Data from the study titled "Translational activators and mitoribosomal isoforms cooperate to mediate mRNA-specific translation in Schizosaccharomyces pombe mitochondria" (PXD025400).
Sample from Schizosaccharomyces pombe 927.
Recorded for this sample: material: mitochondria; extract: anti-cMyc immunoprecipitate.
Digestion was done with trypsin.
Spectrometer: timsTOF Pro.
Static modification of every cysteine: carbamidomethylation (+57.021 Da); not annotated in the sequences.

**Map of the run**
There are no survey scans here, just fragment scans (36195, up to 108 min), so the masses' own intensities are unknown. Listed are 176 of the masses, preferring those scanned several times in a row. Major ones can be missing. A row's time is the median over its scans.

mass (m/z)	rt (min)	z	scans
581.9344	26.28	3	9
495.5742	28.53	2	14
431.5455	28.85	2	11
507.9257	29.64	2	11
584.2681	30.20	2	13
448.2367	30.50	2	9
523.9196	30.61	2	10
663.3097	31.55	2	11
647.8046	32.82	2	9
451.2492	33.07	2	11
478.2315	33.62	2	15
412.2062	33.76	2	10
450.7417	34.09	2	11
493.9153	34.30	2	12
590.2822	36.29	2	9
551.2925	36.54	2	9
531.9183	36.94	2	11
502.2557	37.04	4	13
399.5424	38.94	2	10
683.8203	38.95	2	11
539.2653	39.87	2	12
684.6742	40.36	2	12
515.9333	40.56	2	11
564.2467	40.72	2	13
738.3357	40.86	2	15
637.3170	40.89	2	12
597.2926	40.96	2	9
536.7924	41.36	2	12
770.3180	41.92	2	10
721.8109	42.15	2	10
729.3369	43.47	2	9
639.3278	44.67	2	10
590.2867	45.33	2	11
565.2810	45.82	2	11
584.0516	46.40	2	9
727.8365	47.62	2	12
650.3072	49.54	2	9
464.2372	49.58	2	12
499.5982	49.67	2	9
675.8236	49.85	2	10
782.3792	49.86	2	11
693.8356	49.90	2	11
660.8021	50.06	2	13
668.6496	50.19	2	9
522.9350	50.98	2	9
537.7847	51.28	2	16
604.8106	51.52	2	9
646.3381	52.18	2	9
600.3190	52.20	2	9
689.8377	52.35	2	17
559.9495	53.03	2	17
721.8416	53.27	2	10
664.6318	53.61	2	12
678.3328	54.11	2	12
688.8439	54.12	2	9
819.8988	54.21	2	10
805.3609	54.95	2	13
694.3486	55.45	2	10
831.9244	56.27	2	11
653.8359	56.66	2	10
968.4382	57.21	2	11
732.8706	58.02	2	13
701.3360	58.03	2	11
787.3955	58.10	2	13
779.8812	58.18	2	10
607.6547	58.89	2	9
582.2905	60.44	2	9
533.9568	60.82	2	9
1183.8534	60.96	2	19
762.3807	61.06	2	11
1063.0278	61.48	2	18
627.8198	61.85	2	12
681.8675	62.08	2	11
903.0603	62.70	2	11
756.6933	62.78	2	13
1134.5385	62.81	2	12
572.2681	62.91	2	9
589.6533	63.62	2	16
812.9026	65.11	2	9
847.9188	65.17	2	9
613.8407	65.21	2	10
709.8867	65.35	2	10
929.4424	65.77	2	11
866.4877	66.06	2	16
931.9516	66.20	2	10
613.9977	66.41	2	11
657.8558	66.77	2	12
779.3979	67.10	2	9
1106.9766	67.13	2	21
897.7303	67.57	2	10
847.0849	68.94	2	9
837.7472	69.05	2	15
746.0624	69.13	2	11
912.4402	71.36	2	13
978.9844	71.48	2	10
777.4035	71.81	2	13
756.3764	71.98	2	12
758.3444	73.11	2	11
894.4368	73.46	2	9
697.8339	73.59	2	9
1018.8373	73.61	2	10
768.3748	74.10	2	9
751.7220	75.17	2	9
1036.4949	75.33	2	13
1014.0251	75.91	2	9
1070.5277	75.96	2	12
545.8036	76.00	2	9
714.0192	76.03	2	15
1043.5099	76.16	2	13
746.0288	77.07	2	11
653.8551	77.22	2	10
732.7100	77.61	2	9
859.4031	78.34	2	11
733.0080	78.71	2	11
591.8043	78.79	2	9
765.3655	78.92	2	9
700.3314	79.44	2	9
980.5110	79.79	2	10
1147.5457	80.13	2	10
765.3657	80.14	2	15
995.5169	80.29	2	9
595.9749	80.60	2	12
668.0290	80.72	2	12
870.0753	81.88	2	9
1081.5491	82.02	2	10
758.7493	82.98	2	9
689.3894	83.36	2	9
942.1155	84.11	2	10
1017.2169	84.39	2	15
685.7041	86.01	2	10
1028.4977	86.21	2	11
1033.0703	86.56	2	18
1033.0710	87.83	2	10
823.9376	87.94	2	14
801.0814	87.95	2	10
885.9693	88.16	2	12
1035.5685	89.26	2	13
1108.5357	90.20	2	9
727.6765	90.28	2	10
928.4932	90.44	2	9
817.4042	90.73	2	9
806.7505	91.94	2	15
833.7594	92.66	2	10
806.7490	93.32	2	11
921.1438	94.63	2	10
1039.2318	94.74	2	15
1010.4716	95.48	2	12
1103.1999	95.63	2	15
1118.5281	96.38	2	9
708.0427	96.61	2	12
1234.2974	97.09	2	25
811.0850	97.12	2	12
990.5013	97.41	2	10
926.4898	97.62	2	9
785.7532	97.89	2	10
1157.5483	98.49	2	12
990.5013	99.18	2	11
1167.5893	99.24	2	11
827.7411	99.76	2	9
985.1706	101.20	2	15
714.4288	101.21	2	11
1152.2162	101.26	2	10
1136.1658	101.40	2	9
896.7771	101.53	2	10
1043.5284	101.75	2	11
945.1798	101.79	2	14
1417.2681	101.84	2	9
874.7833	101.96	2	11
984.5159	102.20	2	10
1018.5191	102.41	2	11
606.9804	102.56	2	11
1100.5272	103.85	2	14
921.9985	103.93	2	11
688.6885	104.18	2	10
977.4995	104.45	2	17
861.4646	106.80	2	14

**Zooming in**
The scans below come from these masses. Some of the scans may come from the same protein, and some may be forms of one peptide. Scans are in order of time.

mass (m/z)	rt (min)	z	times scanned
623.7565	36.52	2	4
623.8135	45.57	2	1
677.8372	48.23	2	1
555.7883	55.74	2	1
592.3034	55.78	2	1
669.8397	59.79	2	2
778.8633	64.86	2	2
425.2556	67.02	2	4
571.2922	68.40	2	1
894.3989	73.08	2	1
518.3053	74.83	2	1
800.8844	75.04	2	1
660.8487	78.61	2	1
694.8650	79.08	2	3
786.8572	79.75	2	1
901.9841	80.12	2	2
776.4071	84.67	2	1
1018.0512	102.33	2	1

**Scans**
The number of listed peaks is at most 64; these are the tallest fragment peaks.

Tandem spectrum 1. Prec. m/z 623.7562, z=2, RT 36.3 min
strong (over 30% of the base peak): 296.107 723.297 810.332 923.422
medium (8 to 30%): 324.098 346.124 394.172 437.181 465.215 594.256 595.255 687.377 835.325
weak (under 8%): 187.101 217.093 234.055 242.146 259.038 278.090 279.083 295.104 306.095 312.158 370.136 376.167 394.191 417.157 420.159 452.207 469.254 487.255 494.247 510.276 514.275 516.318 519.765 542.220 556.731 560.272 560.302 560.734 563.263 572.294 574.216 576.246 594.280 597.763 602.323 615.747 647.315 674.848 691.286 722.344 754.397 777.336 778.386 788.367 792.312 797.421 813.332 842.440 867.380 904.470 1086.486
Fragment matches:
394.172  y3 +CSK
465.215  y4 +A
594.256  y5 +E
723.297  y6 +E
810.332  y7 +S
923.422  y8 +I
1086.486  y9 +Y
324.098  b2 +CY
437.181  b3 +I
376.167  y3-H2O
576.246  y5-H2O
792.312  y7-H2O
306.095  b2-H2O
835.325  b7-H2O
296.107  a2
346.124  int. SEE
Putative IDs:
#1 CYISEEACSK (near certain, 99%)

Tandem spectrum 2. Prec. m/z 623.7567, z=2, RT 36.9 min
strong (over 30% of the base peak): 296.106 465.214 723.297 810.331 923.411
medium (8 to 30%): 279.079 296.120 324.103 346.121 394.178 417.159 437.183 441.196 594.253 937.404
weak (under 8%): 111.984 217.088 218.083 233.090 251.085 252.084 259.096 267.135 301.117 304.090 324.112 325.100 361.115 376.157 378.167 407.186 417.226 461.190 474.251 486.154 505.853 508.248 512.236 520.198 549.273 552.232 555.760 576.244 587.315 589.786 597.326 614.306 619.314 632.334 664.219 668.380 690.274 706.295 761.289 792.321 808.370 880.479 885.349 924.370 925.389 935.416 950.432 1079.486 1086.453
The same precursor as scan 1. Recurring here: scan 1's b2, b3, y3, y4, y5, y6, y7 and y8.
Fragment matches:
394.178  y3 +CSK
465.214  y4 +A
594.253  y5 +E
723.297  y6 +E
810.331  y7 +S
923.411  y8 +I
324.103  b2 +CY
437.183  b3 +I
376.157  y3-H2O
576.244  y5-H2O
792.321  y7-H2O
296.106  a2
346.121  int. SEE
361.115  int. EAC
417.159  int. SEEA
Putative IDs:
#1 CYISEEACSK (near certain, 99%)

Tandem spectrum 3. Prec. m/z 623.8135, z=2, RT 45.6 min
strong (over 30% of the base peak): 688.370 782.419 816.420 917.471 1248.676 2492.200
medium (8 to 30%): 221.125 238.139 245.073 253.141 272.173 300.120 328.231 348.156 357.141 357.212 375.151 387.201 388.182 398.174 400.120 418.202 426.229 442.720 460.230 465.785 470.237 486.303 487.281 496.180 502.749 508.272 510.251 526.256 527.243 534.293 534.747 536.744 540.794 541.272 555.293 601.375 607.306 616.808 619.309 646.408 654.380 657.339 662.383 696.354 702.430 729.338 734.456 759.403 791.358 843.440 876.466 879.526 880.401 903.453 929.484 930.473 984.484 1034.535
Fragment matches:
272.173  y2 +PR
387.201  y3 +D
688.370  y6 +TSL
759.403  y7 +A
816.420  y8 +G
917.471  y9 +T
729.338  b8-H2O
375.151  int. SETG
Putative IDs:
#1 ISETGATSLDPR (near certain, 99%)

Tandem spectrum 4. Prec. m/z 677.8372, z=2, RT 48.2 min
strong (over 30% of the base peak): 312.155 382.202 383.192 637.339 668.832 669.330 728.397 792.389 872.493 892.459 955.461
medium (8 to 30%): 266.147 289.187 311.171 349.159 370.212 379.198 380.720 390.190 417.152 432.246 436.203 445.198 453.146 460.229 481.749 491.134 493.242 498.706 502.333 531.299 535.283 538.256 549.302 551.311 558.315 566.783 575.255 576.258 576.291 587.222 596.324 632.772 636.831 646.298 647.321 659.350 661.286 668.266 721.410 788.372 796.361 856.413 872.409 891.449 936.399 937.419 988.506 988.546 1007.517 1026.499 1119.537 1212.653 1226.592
Fragment matches:
289.187  y3 +AAK
549.302  y5 +M(+15.99)I
792.389  y7 +DQ
955.461  y8 +Y
1026.499  y9 +A
1226.592  y11 +SL
728.397  y7-CH4SO
891.449  y8-CH4SO
311.171  b3-H2O
312.155  b3-NH3
382.202  b4-H2O
383.192  b4-NH3
661.286  b6-NH3
788.372  b7-H2O
668.832  p-H2O(2+)
669.330  p-NH3(2+)
Putative IDs:
#1 QSLAYDQM(+15.99)IAAK (near certain, 99%)

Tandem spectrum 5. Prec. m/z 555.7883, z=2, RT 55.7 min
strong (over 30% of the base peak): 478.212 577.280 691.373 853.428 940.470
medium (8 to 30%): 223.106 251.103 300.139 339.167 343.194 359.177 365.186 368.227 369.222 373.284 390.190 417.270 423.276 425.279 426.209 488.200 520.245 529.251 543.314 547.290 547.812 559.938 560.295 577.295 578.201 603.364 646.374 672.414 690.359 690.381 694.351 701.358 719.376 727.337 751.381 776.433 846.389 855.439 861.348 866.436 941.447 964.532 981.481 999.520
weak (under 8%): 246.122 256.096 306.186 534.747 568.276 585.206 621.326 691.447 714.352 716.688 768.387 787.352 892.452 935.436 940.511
Fragment matches:
478.212  y4
577.280  y5 +V
690.359  y6 +I
853.428  y7 +Y
940.470  y8 +S
Putative IDs:
#1 GISYIVDDTK (near certain, 99%)

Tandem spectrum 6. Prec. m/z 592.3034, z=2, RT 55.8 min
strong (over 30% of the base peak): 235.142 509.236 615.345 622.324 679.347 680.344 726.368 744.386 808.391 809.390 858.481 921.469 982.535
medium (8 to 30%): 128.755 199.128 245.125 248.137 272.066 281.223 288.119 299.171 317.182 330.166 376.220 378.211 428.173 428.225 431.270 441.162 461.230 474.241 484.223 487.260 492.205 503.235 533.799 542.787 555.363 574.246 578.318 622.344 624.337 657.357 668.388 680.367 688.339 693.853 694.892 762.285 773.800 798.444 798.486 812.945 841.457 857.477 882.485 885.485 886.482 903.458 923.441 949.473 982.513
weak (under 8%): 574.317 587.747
Fragment matches:
509.236  y4
622.324  y5 +L
679.347  y6 +G
808.391  y7 +E
921.469  y8 +L
461.230  y8(2+)
376.220  b3 +YVL
317.182  y3-CH4SO
492.205  y4-NH3
615.345  y6-CH4SO
744.386  y7-CH4SO
903.458  y8-H2O
245.125  b2-H2O
487.260  b4-H2O
657.357  b6-H2O
235.142  a2
299.171  int. GLQ
Putative IDs:
#1 YVLEGLQM(+15.99)SK (near certain, 99%)

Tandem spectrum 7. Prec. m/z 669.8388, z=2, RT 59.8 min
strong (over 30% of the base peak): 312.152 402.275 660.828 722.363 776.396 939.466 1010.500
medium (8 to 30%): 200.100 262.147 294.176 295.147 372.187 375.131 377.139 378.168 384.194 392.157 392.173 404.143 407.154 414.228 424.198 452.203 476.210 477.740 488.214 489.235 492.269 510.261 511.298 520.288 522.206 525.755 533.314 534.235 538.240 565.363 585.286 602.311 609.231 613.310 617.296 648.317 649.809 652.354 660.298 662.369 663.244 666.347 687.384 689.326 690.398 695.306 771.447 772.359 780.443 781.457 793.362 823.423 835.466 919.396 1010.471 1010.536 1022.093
Relative to scan 4, this peptide measures about 16.00 Da lighter. Moved by the same mass: scan 4's y5 to 533.314, y7 to 776.396, y8 to 939.466, y9 to 1010.500.
Fragment matches:
402.275  y4
533.314  y5 +M
776.396  y7 +DQ
939.466  y8 +Y
1010.500  y9 +A
312.152  b3-NH3
660.298  b6-H2O
919.396  b8-H2O
660.828  p-H2O(2+)
375.131  int. DQM
407.154  int. YDQ
Putative IDs:
#1 QSLAYDQMIAAK (very likely, 90%)

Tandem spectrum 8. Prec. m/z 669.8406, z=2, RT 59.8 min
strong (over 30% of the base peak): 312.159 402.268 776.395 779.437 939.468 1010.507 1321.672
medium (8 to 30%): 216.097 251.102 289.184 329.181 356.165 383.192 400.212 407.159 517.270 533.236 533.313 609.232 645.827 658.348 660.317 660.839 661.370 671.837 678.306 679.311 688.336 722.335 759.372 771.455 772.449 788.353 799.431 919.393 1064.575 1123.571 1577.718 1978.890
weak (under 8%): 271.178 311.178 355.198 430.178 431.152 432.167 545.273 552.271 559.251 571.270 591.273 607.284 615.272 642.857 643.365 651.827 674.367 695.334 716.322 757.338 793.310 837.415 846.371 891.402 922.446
The same precursor as scan 7 and at about the same time. Recurring here: scan 7's y4, y5, y7, y8 and y9.
Fragment matches:
289.184  y3 +AAK
402.268  y4 +I
533.313  y5 +M
661.370  y6 +Q
776.395  y7 +D
939.468  y8 +Y
1010.507  y9 +A
1123.571  y10 +L
216.097  b2 +QS
329.181  b3 +L
400.212  b4 +A
678.306  b6 +YD
271.178  y3-H2O
759.372  y7-NH3
922.446  y8-NH3
312.159  b3-NH3
383.192  b4-NH3
545.273  b5-H2O
788.353  b7-H2O
919.393  b8-H2O
660.839  p-H2O(2+)
Putative IDs:
#1 QSLAYDQMIAAK (near certain, 99%)

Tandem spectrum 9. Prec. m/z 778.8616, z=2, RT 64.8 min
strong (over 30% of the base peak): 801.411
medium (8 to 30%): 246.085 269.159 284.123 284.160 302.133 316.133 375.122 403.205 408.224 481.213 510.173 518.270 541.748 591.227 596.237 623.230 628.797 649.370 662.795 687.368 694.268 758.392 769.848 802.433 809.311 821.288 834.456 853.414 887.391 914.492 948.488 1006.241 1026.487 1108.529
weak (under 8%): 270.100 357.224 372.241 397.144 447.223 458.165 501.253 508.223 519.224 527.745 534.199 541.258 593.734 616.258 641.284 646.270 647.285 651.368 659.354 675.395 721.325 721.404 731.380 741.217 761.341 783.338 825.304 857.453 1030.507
Fragment matches:
408.224  y3 +NFK
649.370  y5 +LQ
834.456  y7 +NA
948.488  y8 +N
1108.529  y9 +C
302.133  b3 +VDS
518.270  y4-H2O
284.123  b3-H2O
591.227  b5-H2O
769.848  p-H2O(2+)
Putative IDs:
#1 VDSFCNNALQNFK (near certain, 99%)

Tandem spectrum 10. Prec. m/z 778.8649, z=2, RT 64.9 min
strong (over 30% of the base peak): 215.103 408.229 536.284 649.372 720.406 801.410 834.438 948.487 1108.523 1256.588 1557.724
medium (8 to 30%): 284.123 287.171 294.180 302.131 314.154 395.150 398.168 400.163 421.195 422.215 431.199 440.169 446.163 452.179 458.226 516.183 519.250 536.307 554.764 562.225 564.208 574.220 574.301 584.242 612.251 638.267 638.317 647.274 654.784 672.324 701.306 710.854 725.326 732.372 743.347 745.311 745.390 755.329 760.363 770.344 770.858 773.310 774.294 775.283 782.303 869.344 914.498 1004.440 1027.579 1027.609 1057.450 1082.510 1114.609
Same precursor as scan 9 and at about the same time. Recurring here: scan 9's b3, y3, y5, y7, y8 and y9.
Fragment matches:
294.180  y2 +FK
408.229  y3 +N
536.284  y4 +Q
649.372  y5 +L
720.406  y6 +A
834.438  y7 +N
948.487  y8 +N
1108.523  y9 +C
554.764  y9(2+)
215.103  b2 +VD
302.131  b3 +S
519.250  y4-NH3
284.123  b3-H2O
431.199  b4-H2O
770.344  p-NH3(2+)
Putative IDs:
#1 VDSFCNNALQNFK (near certain, 99%)

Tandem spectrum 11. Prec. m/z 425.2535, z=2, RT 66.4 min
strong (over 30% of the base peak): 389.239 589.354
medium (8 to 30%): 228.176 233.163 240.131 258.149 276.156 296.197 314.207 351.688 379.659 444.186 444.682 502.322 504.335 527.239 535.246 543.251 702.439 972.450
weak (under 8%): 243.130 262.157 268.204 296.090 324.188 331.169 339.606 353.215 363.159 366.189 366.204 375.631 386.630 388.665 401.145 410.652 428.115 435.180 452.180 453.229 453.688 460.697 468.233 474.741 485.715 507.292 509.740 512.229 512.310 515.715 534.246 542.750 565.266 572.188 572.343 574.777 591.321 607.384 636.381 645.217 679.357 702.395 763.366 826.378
Fragment matches:
276.156  y2 +EK
389.239  y3 +L
502.322  y4 +I
589.354  y5 +S
702.439  y6 +L
233.163  a2
296.197  int. LSI-H2O
314.207  int. LSI
Putative IDs:
#1 FLSILEK (very likely, 90%)

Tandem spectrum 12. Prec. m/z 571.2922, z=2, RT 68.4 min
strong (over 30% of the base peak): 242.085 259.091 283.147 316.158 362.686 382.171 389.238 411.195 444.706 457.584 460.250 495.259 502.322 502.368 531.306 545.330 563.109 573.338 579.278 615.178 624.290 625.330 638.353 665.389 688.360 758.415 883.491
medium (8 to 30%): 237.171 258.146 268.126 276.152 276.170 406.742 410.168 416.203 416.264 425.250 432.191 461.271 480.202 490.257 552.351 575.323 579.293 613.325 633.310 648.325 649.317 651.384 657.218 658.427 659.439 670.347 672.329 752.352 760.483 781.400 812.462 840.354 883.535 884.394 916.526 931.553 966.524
Fragment matches:
276.152  y2 +EK
389.238  y3 +I
502.322  y4 +L
665.389  y5 +Y
812.462  y6 +F
883.491  y7 +A
259.091  b2 +EE
258.146  y2-H2O
Putative IDs:
#1 EEAFYLIEK (near certain, 99%)

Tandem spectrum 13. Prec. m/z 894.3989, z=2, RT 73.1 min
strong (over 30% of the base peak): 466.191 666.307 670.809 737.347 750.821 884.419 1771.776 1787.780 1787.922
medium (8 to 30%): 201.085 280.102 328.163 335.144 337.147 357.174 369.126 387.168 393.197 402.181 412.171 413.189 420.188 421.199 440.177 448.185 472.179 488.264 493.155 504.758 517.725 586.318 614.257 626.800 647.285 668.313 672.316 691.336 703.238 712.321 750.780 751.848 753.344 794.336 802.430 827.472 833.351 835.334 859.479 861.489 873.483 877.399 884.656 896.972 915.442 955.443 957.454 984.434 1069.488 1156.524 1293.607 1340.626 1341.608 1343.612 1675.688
Fragment matches:
335.144  y2 +CR
466.191  y3 +M
666.307  y5 +SL
737.347  y6 +A
884.419  y7 +F
955.443  y8 +A
1069.488  y9 +N
1156.524  y10 +S
1340.626  y12 +PS
670.809  y12(2+)
750.821  y13(2+) +C
794.336  y14(2+) +S
448.185  b4
833.351  b8
614.257  b6-H2O
420.188  a4
1787.780  p
Putative IDs:
#1 ISSCPSSNAFASLMCR (near certain, 99%)

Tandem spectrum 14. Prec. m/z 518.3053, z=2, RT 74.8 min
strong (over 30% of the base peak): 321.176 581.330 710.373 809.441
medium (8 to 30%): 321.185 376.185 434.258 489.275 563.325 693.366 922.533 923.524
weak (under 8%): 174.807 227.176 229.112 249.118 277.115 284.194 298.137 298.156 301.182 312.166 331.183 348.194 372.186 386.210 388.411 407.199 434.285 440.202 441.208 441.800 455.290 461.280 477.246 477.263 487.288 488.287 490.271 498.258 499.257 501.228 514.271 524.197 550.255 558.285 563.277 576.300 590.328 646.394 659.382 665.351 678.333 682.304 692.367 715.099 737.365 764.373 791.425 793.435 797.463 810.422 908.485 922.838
Fragment matches:
321.176  y3 +SSK
434.258  y4 +L
581.330  y5 +F
710.373  y6 +E
809.441  y7 +V
922.533  y8 +L
227.176  b2 +IL
455.290  b4 +VE
563.325  y5-H2O
692.367  y6-H2O
791.425  y7-H2O
348.194  int. FLS
376.185  int. VEF
489.275  int. LVEF
Putative IDs:
#1 ILVEFLSSK (near certain, 99%)

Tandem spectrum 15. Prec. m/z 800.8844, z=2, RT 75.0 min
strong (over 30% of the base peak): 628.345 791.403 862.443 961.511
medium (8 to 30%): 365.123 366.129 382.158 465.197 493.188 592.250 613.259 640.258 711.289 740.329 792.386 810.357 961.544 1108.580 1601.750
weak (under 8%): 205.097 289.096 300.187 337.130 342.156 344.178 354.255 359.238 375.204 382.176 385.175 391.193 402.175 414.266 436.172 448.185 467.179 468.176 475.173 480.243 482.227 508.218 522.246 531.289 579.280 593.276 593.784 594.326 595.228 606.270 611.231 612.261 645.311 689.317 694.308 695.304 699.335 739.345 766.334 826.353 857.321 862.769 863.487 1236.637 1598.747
Fragment matches:
359.238  y3 +ALR
531.289  y5 +GD
628.345  y6 +P
791.403  y7 +Y
862.443  y8 +A
961.511  y9 +V
1108.580  y10 +F
1236.637  y11 +Q
205.097  b2 +FG
365.123  b3 +C
493.188  b4 +Q
640.258  b5 +F
810.357  b7 +VA
475.173  b4-H2O
337.130  a3
612.261  a5
289.096  int. CQ
375.204  int. QFV
Putative IDs:
#1 FGCQFVAYPGDALR (near certain, 99%)

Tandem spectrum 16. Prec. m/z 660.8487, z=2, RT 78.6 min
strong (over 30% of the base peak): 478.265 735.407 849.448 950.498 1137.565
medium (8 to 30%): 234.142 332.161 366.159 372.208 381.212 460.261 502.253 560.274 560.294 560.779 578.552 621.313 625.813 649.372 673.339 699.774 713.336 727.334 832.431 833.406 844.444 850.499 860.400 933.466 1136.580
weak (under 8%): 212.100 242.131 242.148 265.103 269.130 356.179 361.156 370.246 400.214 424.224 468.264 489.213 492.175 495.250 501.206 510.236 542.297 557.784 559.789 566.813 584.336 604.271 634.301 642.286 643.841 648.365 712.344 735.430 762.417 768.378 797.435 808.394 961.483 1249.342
Fragment matches:
234.142  y2 +SK
381.212  y3 +F
478.265  y4 +P
648.365  y6 +GL
735.407  y7 +S
849.448  y8 +N
950.498  y9 +T
1136.580  y10 +W
673.339  b6
460.261  y4-H2O
832.431  y8-NH3
933.466  y9-NH3
559.789  y10-H2O(2+)
560.274  y10-NH3(2+)
712.344  b7-H2O
713.336  b7-NH3
332.161  int. PFS
489.213  int. WTNS
Putative IDs:
#1 ALWTNSGLPFSK (near certain, 99%)

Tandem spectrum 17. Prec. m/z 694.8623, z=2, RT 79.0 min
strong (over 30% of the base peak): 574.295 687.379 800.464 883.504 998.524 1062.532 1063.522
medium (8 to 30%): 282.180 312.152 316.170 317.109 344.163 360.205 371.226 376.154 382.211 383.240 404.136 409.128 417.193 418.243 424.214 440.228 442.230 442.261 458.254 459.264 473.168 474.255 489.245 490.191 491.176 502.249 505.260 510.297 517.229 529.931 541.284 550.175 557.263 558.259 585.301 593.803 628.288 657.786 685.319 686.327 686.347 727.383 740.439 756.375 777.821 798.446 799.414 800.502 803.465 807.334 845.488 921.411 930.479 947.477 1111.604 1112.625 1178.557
Fragment matches:
360.205  y3 +NAR
459.264  y4 +V
574.295  y5 +D
687.379  y6 +I
800.464  y7 +L
474.255  y8(2+) +M(+15.99)
1062.532  y9 +D
442.230  b4
557.263  y5-NH3
883.504  y8-CH4SO
930.479  y8-NH3
998.524  y9-CH4SO
424.214  b4-H2O
685.319  b6-NH3
686.347  p-NH3(2+)
376.154  int. LDM(+15.99)
Putative IDs:
#1 VNLDM(+15.99)LIDVNAR (near certain, 99%)

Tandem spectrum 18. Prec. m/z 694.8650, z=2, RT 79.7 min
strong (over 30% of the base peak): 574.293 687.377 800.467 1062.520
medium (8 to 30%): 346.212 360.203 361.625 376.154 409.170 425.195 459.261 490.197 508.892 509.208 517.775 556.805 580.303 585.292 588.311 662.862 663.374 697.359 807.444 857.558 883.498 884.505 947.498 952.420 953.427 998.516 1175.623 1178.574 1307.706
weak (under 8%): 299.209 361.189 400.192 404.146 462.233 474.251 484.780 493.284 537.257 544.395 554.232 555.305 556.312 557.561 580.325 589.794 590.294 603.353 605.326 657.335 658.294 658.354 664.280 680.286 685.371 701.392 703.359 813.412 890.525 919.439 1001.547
Same precursor as scan 17. The peaks in common include that scan's y3, y4, y5, y6, y7, y8(2+) and y9.
Fragment matches:
360.203  y3 +NAR
459.261  y4 +V
574.293  y5 +D
687.377  y6 +I
800.467  y7 +L
947.498  y8 +M(+15.99)
474.251  y8(2+)
1062.520  y9 +D
1175.623  y10 +L
588.311  y10(2+)
883.498  y8-CH4SO
556.312  y10-CH4SO(2+)
425.195  b4-NH3
299.209  a3
662.862  p-CH4SO(2+)
376.154  int. LDM(+15.99)
490.197  int. NLDM(+15.99)
884.505  y8-CH4SO 13C
Putative IDs:
#1 VNLDM(+15.99)LIDVNAR (near certain, 99%)

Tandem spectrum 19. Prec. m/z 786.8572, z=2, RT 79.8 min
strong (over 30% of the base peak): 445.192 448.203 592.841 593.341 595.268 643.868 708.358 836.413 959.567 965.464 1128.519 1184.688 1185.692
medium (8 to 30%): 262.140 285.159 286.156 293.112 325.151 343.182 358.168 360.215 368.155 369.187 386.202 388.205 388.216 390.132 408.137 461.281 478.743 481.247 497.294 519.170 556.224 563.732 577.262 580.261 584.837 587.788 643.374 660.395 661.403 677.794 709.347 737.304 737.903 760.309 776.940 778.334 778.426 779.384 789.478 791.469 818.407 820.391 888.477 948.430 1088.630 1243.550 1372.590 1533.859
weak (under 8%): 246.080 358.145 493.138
Fragment matches:
262.140  y2 +DK
448.203  y4 +GE
595.268  y5 +F
708.358  y6 +L
836.413  y7 +Q
965.464  y8 +E
1128.519  y9 +Y
1243.550  y10 +D
1372.590  y11 +E
445.192  b4
737.304  b6 +YE
577.262  y5-H2O
818.407  y7-H2O
948.430  y8-NH3
677.794  y11-H2O(2+)
778.334  p-NH3(2+)
293.112  int. YE
390.132  int. EDY-H2O
408.137  int. EDY
Putative IDs:
#1 SLEDYEQLFGEDK (near certain, 99%)

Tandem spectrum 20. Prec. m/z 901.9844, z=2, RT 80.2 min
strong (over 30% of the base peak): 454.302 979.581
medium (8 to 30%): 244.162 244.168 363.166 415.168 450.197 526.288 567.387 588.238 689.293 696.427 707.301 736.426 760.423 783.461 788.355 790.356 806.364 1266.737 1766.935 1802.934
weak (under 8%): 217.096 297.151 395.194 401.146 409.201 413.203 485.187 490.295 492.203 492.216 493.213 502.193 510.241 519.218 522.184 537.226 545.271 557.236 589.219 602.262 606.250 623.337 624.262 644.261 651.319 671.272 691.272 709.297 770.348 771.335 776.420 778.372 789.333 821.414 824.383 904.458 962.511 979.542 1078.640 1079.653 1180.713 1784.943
Fragment matches:
244.168  y2 +PK
454.302  y4 +PL
567.387  y5 +L
696.427  y6 +E
783.461  y7 +S
979.581  y9 +PV
490.295  y9(2+)
1078.640  y10 +V
1266.737  y12 +ST
363.166  b3 +TNF
450.197  b4 +S
537.226  b5 +S
624.262  b6 +S
824.383  b8 +TV
519.218  b5-H2O
606.250  b6-H2O
707.301  b7-H2O
806.364  b8-H2O
413.203  int. PVSE
526.288  int. PVSEL
623.337  int. PVSELP
Putative IDs:
#1 TNFSSSTVPVSELPLPK (near certain, 99%)

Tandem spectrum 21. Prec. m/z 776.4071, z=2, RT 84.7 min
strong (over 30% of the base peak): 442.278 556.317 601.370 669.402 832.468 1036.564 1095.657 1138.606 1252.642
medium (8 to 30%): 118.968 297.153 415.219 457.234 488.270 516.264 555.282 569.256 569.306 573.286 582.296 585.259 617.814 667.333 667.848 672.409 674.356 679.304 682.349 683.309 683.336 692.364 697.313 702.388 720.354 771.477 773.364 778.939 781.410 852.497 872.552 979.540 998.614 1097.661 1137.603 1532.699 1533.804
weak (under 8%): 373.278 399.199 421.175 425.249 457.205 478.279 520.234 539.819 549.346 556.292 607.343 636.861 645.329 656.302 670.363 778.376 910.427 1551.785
Fragment matches:
442.278  y4
556.317  y5 +N
669.402  y6 +L
832.468  y7 +Y
979.540  y8 +F
1036.564  y9 +G
1137.603  y10 +T
569.306  y10(2+)
1252.642  y11 +D
415.219  b4
516.264  b5 +T
573.286  b6 +G
720.354  b7 +F
425.249  y4-NH3
617.814  y11-H2O(2+)
667.848  y12-NH3(2+)
555.282  b6-H2O
488.270  a5
692.364  a7
421.175  int. DTGF
Putative IDs:
#1 SLVDTGFYLNPGLR (near certain, 99%)
Likely co-fragmented peptide: LVEDPQVVAPFLPK, charge 2, m/z 776.44; its peaks: y5 601.370, y6 672.409, y7 771.477, b7 781.410, y10 1095.657

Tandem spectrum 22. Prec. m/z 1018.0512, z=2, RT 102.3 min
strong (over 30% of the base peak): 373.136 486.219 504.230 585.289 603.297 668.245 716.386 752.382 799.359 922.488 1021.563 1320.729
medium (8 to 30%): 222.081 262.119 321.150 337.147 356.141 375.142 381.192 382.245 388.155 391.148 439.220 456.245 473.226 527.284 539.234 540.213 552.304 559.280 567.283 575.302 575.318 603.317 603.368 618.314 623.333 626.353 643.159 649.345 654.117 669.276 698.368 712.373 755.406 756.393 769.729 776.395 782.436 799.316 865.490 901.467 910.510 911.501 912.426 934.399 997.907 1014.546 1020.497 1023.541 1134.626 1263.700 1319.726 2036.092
Fragment matches:
439.220  y3 +YEK
552.304  y4 +L
623.333  y5 +A
752.382  y6 +E
922.488  y8 +GL
1021.563  y9 +V
1134.626  y10 +L
1319.726  y12 +GQ
391.148  b4
504.230  b5 +I
603.297  b6 +V
716.386  b7 +I
901.467  b9 +GQ
1014.546  b10 +L
373.136  b4-H2O
486.219  b5-H2O
585.289  b6-H2O
698.368  b7-H2O
755.406  b8-H2O
575.302  a6
Putative IDs:
#1 SDTSIVIGQLVGLEALYEK (near certain, 99%)

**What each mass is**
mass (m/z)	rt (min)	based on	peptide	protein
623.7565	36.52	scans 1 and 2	CYISEEACSK	SPBC1709.03
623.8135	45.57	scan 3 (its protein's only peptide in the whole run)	ISETGATSLDPR	cdc2 (rests on one peptide)
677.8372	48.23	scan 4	QSLAYDQM(+15.99)IAAK	sen34
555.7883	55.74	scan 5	GISYIVDDTK	sen34
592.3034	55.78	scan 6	YVLEGLQM(+15.99)SK	SPAC18B11.03c
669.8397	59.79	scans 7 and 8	QSLAYDQMIAAK	sen34
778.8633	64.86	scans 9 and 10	VDSFCNNALQNFK	SPAC18B11.03c
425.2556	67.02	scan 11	FLSILEK	SPAC18B11.03c
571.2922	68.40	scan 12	EEAFYLIEK	sen34
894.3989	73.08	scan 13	ISSCPSSNAFASLMCR	SPBC1709.03
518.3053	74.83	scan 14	ILVEFLSSK	SPBC1709.03
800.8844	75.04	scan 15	FGCQFVAYPGDALR	sen34
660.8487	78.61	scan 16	ALWTNSGLPFSK	SPAC18B11.03c
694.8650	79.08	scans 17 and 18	VNLDM(+15.99)LIDVNAR	SPAC18B11.03c
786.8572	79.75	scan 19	SLEDYEQLFGEDK	SPBC1709.03
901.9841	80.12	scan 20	TNFSSSTVPVSELPLPK	SPAC18B11.03c
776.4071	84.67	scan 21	SLVDTGFYLNPGLR	sen34
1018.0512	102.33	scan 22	SDTSIVIGQLVGLEALYEK	SPBC1709.03

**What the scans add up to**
- Scans 1, 2, 13, 14, 19 and 22: 5 peptides of Uncharacterized endoplasmic reticulum membrane protein C1709.03 (SPBC1709.03, O74728). These scans cover residues 118-133, 177-189, 212-220, 226-244 and 319-328 of its 428 residues.
- Scans 4, 5, 7, 8, 12, 15 and 21: 5 peptides of Probable tRNA-splicing endonuclease subunit sen34 (sen34, O60156). These scans cover residues 59-77, 99-110 and 185-212 of its 284 residues.
- Scans 6, 9, 10, 11, 16, 17, 18 and 20: 6 peptides of Uncharacterized protein C18B11.03c (SPAC18B11.03c, Q09710). These scans cover residues 92-104, 146-172, 190-201, 267-278 and 436-442 of its 447 residues.